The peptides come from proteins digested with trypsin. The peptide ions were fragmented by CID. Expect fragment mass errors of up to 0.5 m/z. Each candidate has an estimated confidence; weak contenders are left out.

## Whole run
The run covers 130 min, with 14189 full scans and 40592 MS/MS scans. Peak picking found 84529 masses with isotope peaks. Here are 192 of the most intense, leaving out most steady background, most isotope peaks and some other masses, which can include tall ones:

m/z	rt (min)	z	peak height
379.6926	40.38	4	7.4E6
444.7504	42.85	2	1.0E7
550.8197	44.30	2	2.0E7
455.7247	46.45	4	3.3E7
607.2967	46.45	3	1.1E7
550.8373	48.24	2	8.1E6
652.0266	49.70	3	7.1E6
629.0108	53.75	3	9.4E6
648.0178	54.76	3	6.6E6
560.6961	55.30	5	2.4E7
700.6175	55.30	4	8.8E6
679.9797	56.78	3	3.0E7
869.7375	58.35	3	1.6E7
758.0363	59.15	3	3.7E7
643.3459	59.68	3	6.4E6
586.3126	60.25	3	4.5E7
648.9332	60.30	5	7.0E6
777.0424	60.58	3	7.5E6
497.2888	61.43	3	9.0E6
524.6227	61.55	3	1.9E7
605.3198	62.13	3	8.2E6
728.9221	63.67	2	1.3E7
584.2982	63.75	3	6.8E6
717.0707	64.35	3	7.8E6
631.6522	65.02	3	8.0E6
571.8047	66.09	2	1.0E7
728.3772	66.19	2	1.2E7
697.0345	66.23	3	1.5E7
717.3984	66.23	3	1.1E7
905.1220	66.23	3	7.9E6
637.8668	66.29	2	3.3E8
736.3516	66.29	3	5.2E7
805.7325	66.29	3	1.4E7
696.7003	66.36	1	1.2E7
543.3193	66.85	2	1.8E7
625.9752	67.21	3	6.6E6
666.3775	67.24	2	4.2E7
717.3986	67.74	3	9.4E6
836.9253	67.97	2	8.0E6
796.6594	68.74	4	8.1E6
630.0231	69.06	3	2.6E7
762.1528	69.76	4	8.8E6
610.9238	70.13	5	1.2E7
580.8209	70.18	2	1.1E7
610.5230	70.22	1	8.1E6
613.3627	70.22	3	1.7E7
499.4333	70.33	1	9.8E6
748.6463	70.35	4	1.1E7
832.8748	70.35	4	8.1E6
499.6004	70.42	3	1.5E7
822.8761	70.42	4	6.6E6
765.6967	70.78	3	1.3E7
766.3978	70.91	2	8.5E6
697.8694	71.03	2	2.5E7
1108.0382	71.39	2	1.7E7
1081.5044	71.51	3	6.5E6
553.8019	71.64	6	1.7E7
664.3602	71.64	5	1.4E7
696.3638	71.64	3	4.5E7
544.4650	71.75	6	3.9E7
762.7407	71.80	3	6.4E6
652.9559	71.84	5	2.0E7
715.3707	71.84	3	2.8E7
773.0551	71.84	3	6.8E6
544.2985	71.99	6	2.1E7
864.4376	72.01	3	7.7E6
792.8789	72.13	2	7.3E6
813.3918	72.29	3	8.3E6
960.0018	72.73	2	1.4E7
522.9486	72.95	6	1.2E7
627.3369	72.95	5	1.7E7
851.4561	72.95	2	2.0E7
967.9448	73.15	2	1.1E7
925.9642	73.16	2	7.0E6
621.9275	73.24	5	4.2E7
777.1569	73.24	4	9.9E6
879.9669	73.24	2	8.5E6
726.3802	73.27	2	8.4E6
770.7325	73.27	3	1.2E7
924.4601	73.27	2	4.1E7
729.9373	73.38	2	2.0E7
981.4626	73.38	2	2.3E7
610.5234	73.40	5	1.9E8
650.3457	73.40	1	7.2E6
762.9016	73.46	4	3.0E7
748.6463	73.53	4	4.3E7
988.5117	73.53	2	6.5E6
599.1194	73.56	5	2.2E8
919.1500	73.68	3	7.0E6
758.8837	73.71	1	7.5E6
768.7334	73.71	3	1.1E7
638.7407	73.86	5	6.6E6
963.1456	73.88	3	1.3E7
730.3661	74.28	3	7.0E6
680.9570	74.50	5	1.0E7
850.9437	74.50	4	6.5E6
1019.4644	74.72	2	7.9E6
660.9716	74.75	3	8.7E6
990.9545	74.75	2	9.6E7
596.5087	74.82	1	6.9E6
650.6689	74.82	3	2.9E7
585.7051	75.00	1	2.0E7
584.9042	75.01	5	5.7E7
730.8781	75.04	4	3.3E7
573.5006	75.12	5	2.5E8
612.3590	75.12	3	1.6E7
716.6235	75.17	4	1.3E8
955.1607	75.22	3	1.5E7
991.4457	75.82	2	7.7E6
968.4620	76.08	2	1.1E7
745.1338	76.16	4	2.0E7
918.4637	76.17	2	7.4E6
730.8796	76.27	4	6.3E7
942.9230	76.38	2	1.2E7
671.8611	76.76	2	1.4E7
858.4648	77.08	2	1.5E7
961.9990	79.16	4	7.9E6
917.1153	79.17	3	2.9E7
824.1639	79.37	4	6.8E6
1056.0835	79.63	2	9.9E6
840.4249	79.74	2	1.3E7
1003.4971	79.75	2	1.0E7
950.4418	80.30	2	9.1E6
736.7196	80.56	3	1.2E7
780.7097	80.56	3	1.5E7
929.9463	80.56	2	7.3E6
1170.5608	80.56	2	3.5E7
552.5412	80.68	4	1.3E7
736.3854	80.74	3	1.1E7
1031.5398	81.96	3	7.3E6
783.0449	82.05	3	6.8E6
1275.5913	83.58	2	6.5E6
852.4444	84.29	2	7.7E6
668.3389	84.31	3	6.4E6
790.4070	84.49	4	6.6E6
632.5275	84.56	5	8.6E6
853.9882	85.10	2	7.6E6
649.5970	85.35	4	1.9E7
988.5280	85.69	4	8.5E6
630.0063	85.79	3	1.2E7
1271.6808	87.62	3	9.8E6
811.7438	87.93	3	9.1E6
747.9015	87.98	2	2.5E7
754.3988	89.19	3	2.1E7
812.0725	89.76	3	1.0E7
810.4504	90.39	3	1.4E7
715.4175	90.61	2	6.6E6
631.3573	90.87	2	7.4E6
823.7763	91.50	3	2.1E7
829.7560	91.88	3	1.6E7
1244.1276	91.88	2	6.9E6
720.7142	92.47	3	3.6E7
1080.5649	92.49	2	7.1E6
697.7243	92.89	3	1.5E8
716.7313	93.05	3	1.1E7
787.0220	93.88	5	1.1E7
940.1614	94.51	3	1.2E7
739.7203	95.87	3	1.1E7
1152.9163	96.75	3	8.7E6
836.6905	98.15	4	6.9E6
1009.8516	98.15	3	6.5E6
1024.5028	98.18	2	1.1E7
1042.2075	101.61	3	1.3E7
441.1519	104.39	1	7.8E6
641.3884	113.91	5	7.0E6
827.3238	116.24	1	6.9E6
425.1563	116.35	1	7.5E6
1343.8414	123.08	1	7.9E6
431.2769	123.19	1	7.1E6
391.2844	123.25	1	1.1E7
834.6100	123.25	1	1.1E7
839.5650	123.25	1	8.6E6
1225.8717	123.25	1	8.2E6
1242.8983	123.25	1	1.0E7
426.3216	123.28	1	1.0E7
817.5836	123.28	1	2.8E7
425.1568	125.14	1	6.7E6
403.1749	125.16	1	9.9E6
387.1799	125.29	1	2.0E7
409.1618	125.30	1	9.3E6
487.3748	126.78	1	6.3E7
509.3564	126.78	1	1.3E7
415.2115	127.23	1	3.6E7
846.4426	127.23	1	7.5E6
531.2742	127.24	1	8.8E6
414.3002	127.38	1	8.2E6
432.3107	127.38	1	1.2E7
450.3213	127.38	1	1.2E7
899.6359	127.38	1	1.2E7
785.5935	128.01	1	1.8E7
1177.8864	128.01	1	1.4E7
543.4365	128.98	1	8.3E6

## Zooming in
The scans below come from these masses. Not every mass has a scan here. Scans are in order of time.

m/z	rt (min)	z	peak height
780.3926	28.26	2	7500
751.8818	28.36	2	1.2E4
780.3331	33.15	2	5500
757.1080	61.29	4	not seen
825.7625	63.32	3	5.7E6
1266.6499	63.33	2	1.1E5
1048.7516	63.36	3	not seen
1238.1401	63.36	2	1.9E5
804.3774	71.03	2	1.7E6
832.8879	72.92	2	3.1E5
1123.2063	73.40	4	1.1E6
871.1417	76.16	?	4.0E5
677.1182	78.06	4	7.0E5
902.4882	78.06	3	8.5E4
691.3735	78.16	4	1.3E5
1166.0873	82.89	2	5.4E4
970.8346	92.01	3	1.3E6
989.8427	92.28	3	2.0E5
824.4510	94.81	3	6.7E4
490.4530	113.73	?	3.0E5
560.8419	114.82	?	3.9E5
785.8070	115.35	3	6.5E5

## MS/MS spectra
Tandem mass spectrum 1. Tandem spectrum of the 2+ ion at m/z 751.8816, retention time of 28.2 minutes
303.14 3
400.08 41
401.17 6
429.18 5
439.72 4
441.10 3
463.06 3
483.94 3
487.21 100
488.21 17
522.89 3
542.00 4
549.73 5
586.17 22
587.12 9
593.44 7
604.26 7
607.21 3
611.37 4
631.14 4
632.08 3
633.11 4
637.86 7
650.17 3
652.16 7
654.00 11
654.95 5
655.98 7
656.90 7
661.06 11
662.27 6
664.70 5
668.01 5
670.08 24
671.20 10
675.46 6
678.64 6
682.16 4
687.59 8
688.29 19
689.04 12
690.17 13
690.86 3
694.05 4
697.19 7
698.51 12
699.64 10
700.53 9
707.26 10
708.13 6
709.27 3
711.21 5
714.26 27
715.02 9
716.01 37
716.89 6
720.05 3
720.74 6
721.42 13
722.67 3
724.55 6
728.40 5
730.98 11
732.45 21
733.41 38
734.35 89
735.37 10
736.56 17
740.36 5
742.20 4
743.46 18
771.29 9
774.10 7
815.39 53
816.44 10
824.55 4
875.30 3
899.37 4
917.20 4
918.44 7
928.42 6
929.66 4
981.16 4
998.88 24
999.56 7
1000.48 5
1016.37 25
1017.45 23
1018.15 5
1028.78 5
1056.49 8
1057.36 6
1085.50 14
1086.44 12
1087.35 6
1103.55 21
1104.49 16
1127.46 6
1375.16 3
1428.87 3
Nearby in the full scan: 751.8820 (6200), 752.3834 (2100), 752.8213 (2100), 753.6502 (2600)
Peak identities: y2 303.14, y3 400.08, y3 M+1 401.17, b6-18 429.18, y4 487.21, y4 M+1 488.21, y5 586.17, y5 M+1 587.12, b8 688.29, y6-17 697.19, y6 714.26, b9-18 771.29, y7 815.39, y7 M+1 816.44, b10-18 899.37, y8 928.42, b11 1016.37, y9 1056.49, y9 M+1 1057.36, b12-18 1085.50, b12 1103.55, b12 M+1 1104.49, y10 1127.46
Call: GSGSSAQITQVSPQR - 99%

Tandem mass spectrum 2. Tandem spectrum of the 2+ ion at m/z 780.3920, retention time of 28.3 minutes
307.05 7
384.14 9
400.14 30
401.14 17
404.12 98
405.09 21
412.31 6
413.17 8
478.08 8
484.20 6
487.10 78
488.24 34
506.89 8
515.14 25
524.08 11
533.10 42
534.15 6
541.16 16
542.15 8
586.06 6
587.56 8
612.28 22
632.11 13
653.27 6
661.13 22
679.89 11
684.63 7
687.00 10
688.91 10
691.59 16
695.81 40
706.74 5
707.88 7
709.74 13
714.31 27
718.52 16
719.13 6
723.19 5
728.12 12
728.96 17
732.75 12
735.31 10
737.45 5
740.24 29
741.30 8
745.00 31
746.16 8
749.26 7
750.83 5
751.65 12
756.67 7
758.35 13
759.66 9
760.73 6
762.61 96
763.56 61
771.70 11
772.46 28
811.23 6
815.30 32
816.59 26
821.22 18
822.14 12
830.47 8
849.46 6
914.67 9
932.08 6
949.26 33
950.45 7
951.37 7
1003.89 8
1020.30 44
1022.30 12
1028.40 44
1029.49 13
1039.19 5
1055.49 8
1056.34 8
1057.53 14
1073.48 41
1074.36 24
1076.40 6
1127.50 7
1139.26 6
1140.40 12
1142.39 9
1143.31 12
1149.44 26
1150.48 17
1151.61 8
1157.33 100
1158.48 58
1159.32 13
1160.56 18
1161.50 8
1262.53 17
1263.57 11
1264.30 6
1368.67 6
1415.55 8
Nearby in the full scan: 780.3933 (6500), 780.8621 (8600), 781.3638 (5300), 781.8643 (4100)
Peak identities: nothing assigned
Call: no reliable match

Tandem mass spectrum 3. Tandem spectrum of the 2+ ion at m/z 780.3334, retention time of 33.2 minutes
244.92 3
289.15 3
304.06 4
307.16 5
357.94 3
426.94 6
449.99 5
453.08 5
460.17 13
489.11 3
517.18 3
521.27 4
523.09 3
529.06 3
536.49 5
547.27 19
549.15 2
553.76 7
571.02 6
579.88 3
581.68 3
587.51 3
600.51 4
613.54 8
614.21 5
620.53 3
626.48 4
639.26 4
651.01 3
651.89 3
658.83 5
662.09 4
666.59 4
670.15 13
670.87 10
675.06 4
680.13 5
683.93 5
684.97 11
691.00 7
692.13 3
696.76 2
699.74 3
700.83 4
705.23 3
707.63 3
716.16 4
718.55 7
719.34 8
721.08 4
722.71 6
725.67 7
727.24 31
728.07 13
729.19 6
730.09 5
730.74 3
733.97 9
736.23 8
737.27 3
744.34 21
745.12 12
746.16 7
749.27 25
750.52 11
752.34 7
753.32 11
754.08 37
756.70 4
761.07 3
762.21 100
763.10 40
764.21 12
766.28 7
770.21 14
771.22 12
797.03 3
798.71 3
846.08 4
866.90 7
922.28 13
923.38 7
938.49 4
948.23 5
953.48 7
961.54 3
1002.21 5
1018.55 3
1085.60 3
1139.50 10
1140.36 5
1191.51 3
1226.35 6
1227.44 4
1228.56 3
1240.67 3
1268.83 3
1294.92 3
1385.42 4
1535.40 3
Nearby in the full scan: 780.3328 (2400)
Peak identities: y2 304.06, y4 or b5-18 460.17, y5 547.27, y11^2 613.54, y12^2 670.15, y7-18 744.34, y7 762.21, y7 M+1 763.10, a7 770.21, y8 922.28, y8 M+1 923.38, y10 1139.50, y11 1226.35, y11 M+1 1227.44, b13 1385.42
Call: YGLSGC(cam)C(cam)SQSGVER - 99%

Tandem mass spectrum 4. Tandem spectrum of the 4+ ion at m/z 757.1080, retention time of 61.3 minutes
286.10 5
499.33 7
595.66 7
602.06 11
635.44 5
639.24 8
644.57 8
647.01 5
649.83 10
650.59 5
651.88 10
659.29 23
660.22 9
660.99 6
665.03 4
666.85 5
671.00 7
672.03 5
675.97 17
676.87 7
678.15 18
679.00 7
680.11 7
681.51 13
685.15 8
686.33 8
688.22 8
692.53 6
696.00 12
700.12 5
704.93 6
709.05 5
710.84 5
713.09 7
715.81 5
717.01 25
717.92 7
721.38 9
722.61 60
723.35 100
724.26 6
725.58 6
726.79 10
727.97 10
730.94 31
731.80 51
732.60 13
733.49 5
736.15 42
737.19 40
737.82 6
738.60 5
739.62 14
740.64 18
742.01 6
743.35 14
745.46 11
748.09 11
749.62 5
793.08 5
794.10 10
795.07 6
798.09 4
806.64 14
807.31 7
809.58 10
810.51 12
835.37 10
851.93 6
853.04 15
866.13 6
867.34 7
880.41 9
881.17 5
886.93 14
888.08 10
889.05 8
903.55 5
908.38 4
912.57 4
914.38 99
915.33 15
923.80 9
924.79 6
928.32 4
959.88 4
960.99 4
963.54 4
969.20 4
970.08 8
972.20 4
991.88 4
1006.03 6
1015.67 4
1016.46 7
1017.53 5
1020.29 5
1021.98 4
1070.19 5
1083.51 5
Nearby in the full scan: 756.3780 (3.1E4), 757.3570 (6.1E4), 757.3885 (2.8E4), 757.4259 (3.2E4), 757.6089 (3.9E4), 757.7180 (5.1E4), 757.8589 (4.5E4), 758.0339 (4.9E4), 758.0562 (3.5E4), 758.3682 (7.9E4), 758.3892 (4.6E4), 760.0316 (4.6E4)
Peak identities: b2 286.10, b6 or y11^2 659.29, y6 730.94, y13-18^2 743.35, y14^2 809.58, y23^3 880.41, y24^3 914.38, y16^2 923.80
Call: VWTSGQVEEYDLDADDINSR(cit)VEMKPK - 40%; VWTSGQVEEYDLDADDIN(deam)SRVEMKPK - 40%

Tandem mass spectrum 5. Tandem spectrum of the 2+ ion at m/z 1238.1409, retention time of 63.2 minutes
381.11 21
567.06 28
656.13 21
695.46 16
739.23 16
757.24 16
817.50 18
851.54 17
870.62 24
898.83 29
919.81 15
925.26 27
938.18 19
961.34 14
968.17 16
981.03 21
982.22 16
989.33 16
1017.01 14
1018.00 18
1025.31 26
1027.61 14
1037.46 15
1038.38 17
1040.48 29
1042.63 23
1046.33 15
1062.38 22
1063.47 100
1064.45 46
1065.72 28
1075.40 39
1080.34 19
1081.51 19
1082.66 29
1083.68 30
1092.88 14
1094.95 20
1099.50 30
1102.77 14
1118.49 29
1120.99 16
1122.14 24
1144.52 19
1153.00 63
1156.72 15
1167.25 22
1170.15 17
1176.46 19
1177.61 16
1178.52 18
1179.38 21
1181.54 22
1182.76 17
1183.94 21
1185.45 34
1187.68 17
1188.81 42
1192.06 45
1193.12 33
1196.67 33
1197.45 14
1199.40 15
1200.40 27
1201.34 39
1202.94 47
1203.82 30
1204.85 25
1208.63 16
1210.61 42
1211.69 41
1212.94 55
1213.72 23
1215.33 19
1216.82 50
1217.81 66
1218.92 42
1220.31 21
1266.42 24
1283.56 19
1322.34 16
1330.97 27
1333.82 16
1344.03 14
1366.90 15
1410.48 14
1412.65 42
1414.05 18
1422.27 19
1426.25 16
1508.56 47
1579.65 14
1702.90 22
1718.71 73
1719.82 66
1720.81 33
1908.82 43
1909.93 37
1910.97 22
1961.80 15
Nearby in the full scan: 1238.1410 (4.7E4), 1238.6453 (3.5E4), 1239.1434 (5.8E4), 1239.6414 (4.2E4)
Peak identities: y3 381.11, y5 567.06, b7-18 739.23, b7 757.24, b10-17 1037.46, y9 1063.47, y9 M+1 1064.45, b20^2 1083.68, y19^2 1102.77, y20^2 1153.00, y10 1178.52, y21^2 1202.94, b13 1412.65, y13 1508.56, y15 1718.71, y15 M+1 1719.82, b17 1908.82, b17 M+1 1909.93, y17 1961.80
Call: AVTELNEPLSNEDRNLLSVAYK - 99%

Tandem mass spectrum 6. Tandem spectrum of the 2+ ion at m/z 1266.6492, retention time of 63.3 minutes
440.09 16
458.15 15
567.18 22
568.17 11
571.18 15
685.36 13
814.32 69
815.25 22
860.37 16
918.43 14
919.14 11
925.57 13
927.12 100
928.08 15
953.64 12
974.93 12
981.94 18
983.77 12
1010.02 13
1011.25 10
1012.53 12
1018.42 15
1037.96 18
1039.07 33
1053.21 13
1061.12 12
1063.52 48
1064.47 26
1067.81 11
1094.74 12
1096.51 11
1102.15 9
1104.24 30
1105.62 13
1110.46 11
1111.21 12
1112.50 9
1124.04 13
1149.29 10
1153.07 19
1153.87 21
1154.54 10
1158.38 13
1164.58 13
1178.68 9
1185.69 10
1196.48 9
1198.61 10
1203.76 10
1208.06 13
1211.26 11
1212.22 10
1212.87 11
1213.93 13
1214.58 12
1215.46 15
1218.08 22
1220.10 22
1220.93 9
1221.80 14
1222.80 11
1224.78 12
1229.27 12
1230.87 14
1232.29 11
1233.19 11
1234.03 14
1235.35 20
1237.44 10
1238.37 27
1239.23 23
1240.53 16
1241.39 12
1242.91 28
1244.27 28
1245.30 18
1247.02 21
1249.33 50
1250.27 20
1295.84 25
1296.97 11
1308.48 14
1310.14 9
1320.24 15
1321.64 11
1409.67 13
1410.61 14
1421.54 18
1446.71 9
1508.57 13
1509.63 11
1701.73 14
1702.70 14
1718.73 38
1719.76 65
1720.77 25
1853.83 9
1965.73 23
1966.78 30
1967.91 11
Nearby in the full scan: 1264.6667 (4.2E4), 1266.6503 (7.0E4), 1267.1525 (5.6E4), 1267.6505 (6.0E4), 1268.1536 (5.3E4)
Relative to scan 5, this peptide measures about 57.02 Da heavier. Recurring here: that scan's y5, y9, y10, y13, y15 and y20^2. Shifted by that mass: scan 5's b7 to 814.32.
Peak identities: b4-18 440.09, b4 458.15, y5 567.18, b5 571.18, b6 685.36, b7 814.32, b7 M+1 815.25, b16^2 927.12, y18^2 1037.96, y9 1063.52, y9 M+1 1064.47, y20^2 1153.07, y10 1178.68, y12 1421.54, y13 1508.57, y13 M+1 1509.63, y15-17 1701.73, y15-17 M+1 1702.70, y15 1718.73
Call: (cam)-AVTELNEPLSNEDRNLLSVAYK - 75%

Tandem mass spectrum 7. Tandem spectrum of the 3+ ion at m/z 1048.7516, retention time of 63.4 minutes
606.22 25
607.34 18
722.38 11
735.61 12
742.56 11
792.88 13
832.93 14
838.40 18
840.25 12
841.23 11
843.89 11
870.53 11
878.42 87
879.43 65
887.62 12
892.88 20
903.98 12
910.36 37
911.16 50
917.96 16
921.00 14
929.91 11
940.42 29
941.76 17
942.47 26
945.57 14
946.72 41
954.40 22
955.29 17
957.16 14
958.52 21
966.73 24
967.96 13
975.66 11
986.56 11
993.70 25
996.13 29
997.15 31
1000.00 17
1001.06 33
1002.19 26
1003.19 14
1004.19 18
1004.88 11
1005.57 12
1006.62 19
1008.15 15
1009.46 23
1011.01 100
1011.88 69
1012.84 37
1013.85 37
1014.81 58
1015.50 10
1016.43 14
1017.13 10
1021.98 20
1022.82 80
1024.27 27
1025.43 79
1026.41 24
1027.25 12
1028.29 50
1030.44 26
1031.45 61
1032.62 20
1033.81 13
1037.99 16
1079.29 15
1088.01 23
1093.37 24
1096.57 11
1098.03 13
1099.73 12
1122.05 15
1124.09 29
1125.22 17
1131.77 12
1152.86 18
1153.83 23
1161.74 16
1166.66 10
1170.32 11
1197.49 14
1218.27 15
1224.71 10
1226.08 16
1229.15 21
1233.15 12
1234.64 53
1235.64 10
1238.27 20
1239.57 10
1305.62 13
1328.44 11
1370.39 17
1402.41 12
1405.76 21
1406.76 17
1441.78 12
Peak identities: y5 606.22, y13^2 735.61, b13^2 838.40, y7 840.25, y8 954.40, y8 M+1 955.29, b15^2 or y25^3 975.66, b16^2 1011.01, y9 1025.43, y9 M+1 1026.41, b20^2 1234.64, b22^2 1305.62, b11 1402.41
Call: (cam)-YDVC(cam)SC(cam)SDSRDC(cam)LC(cam)NAVANYAAEC(cam)AR - 50%; YDVC(cam)SC(cam)SDSRD(cam)C(cam)LC(cam)NAVANYAAEC(cam)AR - 10%

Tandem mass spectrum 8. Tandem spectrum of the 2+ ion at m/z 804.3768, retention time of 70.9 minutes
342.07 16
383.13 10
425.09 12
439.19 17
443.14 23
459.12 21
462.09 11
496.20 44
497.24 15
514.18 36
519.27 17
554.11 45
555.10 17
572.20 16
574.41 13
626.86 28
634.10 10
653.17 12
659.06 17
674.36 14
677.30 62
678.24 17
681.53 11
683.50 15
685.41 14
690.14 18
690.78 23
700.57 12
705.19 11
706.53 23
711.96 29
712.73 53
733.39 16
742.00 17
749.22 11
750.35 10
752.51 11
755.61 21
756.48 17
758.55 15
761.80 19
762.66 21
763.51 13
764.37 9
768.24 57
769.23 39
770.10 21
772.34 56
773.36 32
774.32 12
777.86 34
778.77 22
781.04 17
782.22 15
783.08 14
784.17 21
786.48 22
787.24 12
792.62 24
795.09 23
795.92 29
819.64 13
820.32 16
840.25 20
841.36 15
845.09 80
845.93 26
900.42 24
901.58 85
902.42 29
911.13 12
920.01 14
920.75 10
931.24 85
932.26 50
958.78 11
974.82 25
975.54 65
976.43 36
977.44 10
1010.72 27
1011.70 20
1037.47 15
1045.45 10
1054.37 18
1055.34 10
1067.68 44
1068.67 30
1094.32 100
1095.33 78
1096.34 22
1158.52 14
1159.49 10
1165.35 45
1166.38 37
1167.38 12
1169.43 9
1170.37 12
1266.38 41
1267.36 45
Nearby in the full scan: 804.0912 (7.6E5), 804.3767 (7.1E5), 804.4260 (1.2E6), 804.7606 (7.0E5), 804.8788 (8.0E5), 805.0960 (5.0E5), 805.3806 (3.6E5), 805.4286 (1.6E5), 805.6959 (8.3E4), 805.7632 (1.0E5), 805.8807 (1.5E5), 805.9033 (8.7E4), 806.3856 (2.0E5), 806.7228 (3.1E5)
Peak identities: b3 342.07, b4-18 425.09, y3 439.19, b4 443.14, b5-18 496.20, b5-18 M+1 497.24, b5 514.18, y4 554.11, y4 M+1 555.10, y5 653.17, b6 677.30, b6 M+1 678.24, y6 768.24, b7 840.25, y7 931.24, y7 M+1 932.26, b9 1054.37, b9 M+1 1055.34, y8 1094.32, y8 M+1 1095.33, y9 1165.35, y9 M+1 1166.38, b10 1169.43, y10 1266.38
Call: DLLTAYYDVDYEK - 99%

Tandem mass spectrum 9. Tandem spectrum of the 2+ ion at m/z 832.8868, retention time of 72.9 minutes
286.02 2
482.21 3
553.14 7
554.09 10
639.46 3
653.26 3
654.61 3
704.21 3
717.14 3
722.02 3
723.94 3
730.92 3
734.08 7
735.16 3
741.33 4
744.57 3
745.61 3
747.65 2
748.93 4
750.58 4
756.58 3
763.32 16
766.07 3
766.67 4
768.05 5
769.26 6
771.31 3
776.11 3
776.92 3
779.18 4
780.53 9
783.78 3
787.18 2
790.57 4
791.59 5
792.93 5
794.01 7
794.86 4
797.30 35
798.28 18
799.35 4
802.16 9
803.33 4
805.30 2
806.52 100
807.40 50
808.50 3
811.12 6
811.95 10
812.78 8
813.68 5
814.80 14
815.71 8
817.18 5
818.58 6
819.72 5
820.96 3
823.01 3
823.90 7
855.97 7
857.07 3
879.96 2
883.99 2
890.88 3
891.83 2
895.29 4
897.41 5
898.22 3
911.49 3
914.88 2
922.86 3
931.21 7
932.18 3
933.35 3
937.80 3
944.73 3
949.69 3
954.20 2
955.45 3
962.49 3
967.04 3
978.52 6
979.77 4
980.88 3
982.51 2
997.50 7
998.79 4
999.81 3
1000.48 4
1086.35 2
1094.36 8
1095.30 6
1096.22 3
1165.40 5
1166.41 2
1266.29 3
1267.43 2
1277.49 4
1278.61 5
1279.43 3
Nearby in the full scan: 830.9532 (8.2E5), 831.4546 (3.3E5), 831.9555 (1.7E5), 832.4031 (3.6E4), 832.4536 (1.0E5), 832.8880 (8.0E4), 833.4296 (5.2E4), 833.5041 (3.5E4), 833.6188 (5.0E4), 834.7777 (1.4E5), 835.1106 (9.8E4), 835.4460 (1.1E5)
Peak identities: b2 286.02, b4-18 482.21, b5-18 553.14, y4 554.09, y5 653.26, b6 734.08, b6 M+1 735.16, b7 897.41, b7 M+1 898.22, y7 931.21, y7 M+1 932.18, y8 1094.36, y8 M+1 1095.30, y9 1165.40, y9 M+1 1166.41
Call: (cam)-DLLTAYYDVDYEK - 35%

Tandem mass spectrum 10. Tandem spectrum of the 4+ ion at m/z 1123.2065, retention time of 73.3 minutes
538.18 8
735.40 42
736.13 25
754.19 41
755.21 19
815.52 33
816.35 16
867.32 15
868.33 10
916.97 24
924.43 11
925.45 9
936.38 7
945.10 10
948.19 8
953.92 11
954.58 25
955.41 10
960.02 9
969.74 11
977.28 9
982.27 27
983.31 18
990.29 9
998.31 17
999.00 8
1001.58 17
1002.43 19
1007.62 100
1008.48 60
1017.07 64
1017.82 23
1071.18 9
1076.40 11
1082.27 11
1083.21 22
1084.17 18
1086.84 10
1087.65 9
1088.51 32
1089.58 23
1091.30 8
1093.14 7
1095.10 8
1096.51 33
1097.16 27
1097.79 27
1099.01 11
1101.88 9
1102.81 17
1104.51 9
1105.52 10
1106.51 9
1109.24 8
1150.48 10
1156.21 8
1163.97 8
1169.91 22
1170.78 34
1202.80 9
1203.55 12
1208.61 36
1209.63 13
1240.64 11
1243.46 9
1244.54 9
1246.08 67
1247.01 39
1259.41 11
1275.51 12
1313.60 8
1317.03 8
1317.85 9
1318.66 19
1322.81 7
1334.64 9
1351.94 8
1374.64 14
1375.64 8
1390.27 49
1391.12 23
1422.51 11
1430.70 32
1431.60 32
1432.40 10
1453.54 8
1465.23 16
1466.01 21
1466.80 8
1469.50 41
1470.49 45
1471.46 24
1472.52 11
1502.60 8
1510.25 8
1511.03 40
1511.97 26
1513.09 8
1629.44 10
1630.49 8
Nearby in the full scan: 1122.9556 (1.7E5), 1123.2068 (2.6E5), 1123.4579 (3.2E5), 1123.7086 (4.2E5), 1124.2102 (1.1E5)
Peak identities: y4 538.18, y12^2 735.40, y6 754.19, y6 M+1 755.21, y13^2 815.52, y7 867.32, y7 M+1 868.33, y8 982.27, y8 M+1 983.31, b27^3 1007.62, b20^2 1096.51, y10 1243.46, b33^3 1246.08, y22^2 1313.60, b26^2 1430.70, y12 1469.50, y12 M+1 1470.49, b27^2 1511.03, y13 1629.44, y13 M+1 1630.49
Call: DSDGDGRGDAC(cam)KDDFDHDNVPDIDDIC(cam)PENFDISETDFR as its M+1 isotope - 75%

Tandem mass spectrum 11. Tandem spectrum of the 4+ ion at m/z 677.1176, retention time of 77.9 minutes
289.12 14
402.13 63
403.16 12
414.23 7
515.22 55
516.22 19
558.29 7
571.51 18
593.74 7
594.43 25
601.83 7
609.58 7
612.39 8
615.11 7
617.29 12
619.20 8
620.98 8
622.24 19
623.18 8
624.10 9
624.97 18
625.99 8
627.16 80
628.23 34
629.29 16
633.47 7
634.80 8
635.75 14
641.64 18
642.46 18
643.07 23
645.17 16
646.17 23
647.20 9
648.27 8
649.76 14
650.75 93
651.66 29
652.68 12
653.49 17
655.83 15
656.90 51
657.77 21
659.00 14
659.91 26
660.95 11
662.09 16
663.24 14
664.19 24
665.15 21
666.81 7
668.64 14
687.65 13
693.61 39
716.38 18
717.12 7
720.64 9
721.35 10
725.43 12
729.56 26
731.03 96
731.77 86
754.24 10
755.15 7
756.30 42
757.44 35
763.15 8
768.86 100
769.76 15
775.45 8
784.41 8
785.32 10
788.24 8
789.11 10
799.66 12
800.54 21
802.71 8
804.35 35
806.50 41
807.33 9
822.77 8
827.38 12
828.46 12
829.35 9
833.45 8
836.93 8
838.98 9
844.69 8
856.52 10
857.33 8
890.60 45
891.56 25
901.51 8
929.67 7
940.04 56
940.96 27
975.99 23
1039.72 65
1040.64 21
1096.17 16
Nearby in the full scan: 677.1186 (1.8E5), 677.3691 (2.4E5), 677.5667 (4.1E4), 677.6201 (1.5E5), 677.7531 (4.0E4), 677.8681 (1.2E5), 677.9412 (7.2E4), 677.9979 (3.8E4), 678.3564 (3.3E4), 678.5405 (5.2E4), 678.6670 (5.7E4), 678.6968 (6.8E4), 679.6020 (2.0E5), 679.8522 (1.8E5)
Peak identities: y2 289.12, y3 402.13, y3 M+1 403.16, y7^2 414.23, y4 515.22, y4 M+1 516.22, b6 617.29, b17^3 627.16, b18^3 650.75, b19^3 693.61, b20^3 731.03, b7 754.24, y6 756.30, b21^3 768.86, b22^3 806.50, y7 827.38, b15^2 833.45, b16^2 890.60, b17^2 940.04, b19^2 1039.72, b20^2 1096.17
Call: TGFTPLHIAAHYENLNVAQLLLNR - 99%

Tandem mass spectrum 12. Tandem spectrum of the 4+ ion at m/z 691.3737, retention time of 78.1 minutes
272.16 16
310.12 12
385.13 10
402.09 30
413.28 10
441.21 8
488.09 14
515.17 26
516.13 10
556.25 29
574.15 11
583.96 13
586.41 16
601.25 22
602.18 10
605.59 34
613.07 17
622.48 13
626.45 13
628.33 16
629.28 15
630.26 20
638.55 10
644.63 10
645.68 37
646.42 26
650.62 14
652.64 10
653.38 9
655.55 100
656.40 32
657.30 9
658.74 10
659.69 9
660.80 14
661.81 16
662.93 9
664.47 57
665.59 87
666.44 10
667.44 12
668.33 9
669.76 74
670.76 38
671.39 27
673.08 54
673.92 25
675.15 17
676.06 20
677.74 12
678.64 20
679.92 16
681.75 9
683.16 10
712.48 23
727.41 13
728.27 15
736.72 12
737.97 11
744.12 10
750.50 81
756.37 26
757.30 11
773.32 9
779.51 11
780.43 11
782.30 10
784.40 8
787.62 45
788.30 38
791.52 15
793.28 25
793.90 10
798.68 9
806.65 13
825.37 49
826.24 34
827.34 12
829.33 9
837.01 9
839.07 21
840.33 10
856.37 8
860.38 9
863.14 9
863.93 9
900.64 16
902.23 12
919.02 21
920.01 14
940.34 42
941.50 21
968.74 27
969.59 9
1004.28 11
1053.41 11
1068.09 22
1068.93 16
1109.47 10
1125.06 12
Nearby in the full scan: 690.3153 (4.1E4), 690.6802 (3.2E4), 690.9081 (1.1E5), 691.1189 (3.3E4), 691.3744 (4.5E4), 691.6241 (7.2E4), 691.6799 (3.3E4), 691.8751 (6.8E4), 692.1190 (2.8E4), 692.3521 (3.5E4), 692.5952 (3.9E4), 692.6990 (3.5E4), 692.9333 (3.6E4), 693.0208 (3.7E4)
Peak identities: nothing assigned
Call: not identified

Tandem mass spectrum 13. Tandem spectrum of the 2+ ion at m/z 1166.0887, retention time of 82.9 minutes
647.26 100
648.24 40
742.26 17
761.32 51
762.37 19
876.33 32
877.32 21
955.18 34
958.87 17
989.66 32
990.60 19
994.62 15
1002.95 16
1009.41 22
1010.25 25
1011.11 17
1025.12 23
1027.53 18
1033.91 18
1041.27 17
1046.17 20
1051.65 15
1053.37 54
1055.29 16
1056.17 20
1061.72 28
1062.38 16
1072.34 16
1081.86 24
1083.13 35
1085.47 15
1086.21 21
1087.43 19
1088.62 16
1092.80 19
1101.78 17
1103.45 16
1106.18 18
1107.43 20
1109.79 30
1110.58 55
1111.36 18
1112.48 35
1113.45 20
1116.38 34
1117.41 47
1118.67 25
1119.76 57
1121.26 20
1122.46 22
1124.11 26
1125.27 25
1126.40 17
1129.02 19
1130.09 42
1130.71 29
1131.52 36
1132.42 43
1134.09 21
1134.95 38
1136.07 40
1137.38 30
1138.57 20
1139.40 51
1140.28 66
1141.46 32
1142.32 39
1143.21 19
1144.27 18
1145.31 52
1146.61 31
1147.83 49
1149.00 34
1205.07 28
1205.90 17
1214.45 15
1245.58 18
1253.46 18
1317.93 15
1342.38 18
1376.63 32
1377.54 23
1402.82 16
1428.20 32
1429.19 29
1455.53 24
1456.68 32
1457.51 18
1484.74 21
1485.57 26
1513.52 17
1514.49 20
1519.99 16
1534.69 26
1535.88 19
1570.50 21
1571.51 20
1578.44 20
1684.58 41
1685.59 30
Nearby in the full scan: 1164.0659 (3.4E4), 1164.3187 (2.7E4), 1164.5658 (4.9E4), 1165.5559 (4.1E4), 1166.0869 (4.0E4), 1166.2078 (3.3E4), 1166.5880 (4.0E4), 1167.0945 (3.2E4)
Peak identities: y5 647.26, y5 M+1 648.24, b7 742.26, y6 761.32, y6 M+1 762.37, y7 876.33, y7 M+1 877.32, b9 955.18, b10 1086.21, y9 1117.41, b11 1214.45, y10 1245.58, b12 1342.38, y11 1376.63, y11 M+1 1377.54, b13 1455.53, b14 1570.50, b14 M+1 1571.51, b15 1684.58, b15 M+1 1685.59
Call: DELLAEANVMQQLDNPYIVR - 90%

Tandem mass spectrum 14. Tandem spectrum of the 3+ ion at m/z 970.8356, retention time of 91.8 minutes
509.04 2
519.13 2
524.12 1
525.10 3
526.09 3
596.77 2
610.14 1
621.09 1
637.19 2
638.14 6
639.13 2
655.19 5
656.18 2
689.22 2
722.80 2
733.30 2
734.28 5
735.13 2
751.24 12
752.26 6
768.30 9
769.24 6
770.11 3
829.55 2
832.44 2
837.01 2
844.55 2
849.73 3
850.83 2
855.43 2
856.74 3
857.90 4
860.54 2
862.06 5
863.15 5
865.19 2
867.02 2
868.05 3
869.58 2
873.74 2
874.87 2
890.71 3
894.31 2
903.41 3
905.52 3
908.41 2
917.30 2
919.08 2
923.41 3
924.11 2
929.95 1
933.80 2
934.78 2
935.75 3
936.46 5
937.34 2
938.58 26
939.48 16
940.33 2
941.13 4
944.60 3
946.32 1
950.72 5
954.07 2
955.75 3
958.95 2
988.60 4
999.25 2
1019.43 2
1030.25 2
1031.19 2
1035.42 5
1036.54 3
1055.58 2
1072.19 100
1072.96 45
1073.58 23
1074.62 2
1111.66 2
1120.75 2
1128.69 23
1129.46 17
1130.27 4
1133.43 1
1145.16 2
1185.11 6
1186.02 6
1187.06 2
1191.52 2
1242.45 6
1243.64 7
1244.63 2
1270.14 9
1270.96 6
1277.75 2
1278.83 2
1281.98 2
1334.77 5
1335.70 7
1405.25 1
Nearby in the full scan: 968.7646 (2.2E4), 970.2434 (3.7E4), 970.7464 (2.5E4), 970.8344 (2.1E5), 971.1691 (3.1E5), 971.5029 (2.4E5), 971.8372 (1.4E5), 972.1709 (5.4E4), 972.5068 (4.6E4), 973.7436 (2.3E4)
Peak identities: y4 519.13, b5-17 525.10, b6 655.19, b6 M+1 656.18, y6 689.22, b7-17 751.24, b7-17 M+1 752.26, b7 768.30, b7 M+1 769.24, y14^2 832.44, y8 917.30, b9 936.46, b9 M+1 937.34, y16^2 938.58, b10 1035.42, b10 M+1 1036.54, y19^2 1072.19, y20^2 1128.69, y21^2 1185.11
Call: IENANLIPAVPDDKFQDLLDAVWADK - 99%

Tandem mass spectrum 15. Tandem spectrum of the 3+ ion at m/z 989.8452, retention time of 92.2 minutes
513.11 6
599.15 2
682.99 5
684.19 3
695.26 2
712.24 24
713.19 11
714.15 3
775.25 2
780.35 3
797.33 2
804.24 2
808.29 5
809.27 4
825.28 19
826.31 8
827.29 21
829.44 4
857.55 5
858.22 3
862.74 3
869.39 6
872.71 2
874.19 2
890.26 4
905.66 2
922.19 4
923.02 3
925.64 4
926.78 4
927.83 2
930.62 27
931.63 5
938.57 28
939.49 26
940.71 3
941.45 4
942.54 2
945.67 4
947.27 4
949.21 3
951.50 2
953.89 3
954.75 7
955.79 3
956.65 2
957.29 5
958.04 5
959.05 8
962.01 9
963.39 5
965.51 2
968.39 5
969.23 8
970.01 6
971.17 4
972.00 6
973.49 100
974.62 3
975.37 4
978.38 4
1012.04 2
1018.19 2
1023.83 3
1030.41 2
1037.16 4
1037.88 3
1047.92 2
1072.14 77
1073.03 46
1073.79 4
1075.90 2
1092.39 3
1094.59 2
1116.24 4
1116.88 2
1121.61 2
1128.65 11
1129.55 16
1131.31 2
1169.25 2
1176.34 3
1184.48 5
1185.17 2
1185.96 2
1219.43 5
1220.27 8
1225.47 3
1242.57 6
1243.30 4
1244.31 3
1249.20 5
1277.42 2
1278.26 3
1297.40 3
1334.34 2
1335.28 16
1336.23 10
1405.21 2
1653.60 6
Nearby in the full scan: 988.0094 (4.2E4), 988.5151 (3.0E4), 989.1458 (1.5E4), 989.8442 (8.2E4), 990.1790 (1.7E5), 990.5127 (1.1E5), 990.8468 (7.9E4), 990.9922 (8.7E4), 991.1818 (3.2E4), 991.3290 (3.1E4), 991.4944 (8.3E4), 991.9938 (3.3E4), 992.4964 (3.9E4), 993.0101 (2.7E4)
Relative to scan 14, the neutral mass is about 57.03 Da heavier. Shared peaks include that scan's y16^2 and y19^2. Shifted by that mass: that scan's b6 to 712.24, b7 to 825.28.
Peak identities: b5 599.15, b6 712.24, b6 M+1 713.19, y7 804.24, b7 825.28, b7 M+1 826.31, y16^2 938.57, b17^2 969.23, y9 1030.41, y19^2 1072.14, y20^2 or y10-17 1128.65
Call: (cam)-IENANLIPAVPDDKFQDLLDAVWADK - 70%

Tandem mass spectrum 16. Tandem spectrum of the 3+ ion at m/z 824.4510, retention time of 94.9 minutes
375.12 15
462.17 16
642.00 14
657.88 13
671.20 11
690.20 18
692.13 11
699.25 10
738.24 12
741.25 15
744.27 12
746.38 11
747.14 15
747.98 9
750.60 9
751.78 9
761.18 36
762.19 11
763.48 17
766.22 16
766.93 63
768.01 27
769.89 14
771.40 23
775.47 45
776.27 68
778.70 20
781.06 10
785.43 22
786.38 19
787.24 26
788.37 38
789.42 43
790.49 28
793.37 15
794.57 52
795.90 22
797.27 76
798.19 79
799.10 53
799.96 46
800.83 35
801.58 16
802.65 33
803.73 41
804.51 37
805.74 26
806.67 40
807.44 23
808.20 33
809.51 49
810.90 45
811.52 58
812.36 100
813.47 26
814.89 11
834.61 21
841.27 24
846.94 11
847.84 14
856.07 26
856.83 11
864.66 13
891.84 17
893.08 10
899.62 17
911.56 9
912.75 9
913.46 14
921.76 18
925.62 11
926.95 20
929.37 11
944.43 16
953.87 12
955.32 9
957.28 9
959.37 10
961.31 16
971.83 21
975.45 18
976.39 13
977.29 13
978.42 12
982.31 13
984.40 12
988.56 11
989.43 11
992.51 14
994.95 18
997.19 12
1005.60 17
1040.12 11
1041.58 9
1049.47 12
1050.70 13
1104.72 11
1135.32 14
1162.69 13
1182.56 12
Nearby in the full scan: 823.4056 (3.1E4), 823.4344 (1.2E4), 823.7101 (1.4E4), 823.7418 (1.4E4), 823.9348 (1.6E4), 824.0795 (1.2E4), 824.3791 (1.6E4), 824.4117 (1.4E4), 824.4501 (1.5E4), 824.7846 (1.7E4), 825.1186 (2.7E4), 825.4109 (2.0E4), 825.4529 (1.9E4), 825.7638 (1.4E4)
Peak identities: y3 375.12, y4 462.17, y6 690.20, y7 761.18, y7 M+1 762.19, b14^2 806.67, b7 812.36, b7 M+1 813.47, b15^2 856.07, b8 925.62, b18^2 1005.60, b10 1182.56
Call: (cam)-IISLSQLLQEDSLNVADLSSLR - 40%

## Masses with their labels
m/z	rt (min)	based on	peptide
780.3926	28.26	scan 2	not assigned
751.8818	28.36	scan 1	GSGSSAQITQVSPQR
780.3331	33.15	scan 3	YGLSGC(cam)C(cam)SQSGVER
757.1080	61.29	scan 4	VWTSGQVEEYDLDADDINSR(cit)VEMKPK (only a guess)
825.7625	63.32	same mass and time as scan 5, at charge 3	AVTELNEPLSNEDRNLLSVAYK
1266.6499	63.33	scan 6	(cam)-AVTELNEPLSNEDRNLLSVAYK (uncertain)
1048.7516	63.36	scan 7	(cam)-YDVC(cam)SC(cam)SDSRDC(cam)LC(cam)NAVANYAAEC(cam)AR (only a guess)
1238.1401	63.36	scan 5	AVTELNEPLSNEDRNLLSVAYK
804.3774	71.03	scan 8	DLLTAYYDVDYEK
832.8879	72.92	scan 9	(cam)-DLLTAYYDVDYEK (only a guess)
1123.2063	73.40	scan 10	DSDGDGRGDAC(cam)KDDFDHDNVPDIDDIC(cam)PENFDISETDFR as its M+1 isotope (uncertain)
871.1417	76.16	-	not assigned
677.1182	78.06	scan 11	TGFTPLHIAAHYENLNVAQLLLNR
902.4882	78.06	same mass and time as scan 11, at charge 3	TGFTPLHIAAHYENLNVAQLLLNR
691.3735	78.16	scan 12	not assigned
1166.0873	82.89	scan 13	DELLAEANVMQQLDNPYIVR
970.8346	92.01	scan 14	IENANLIPAVPDDKFQDLLDAVWADK
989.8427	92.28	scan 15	(cam)-IENANLIPAVPDDKFQDLLDAVWADK (uncertain)
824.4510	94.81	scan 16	(cam)-IISLSQLLQEDSLNVADLSSLR (only a guess)
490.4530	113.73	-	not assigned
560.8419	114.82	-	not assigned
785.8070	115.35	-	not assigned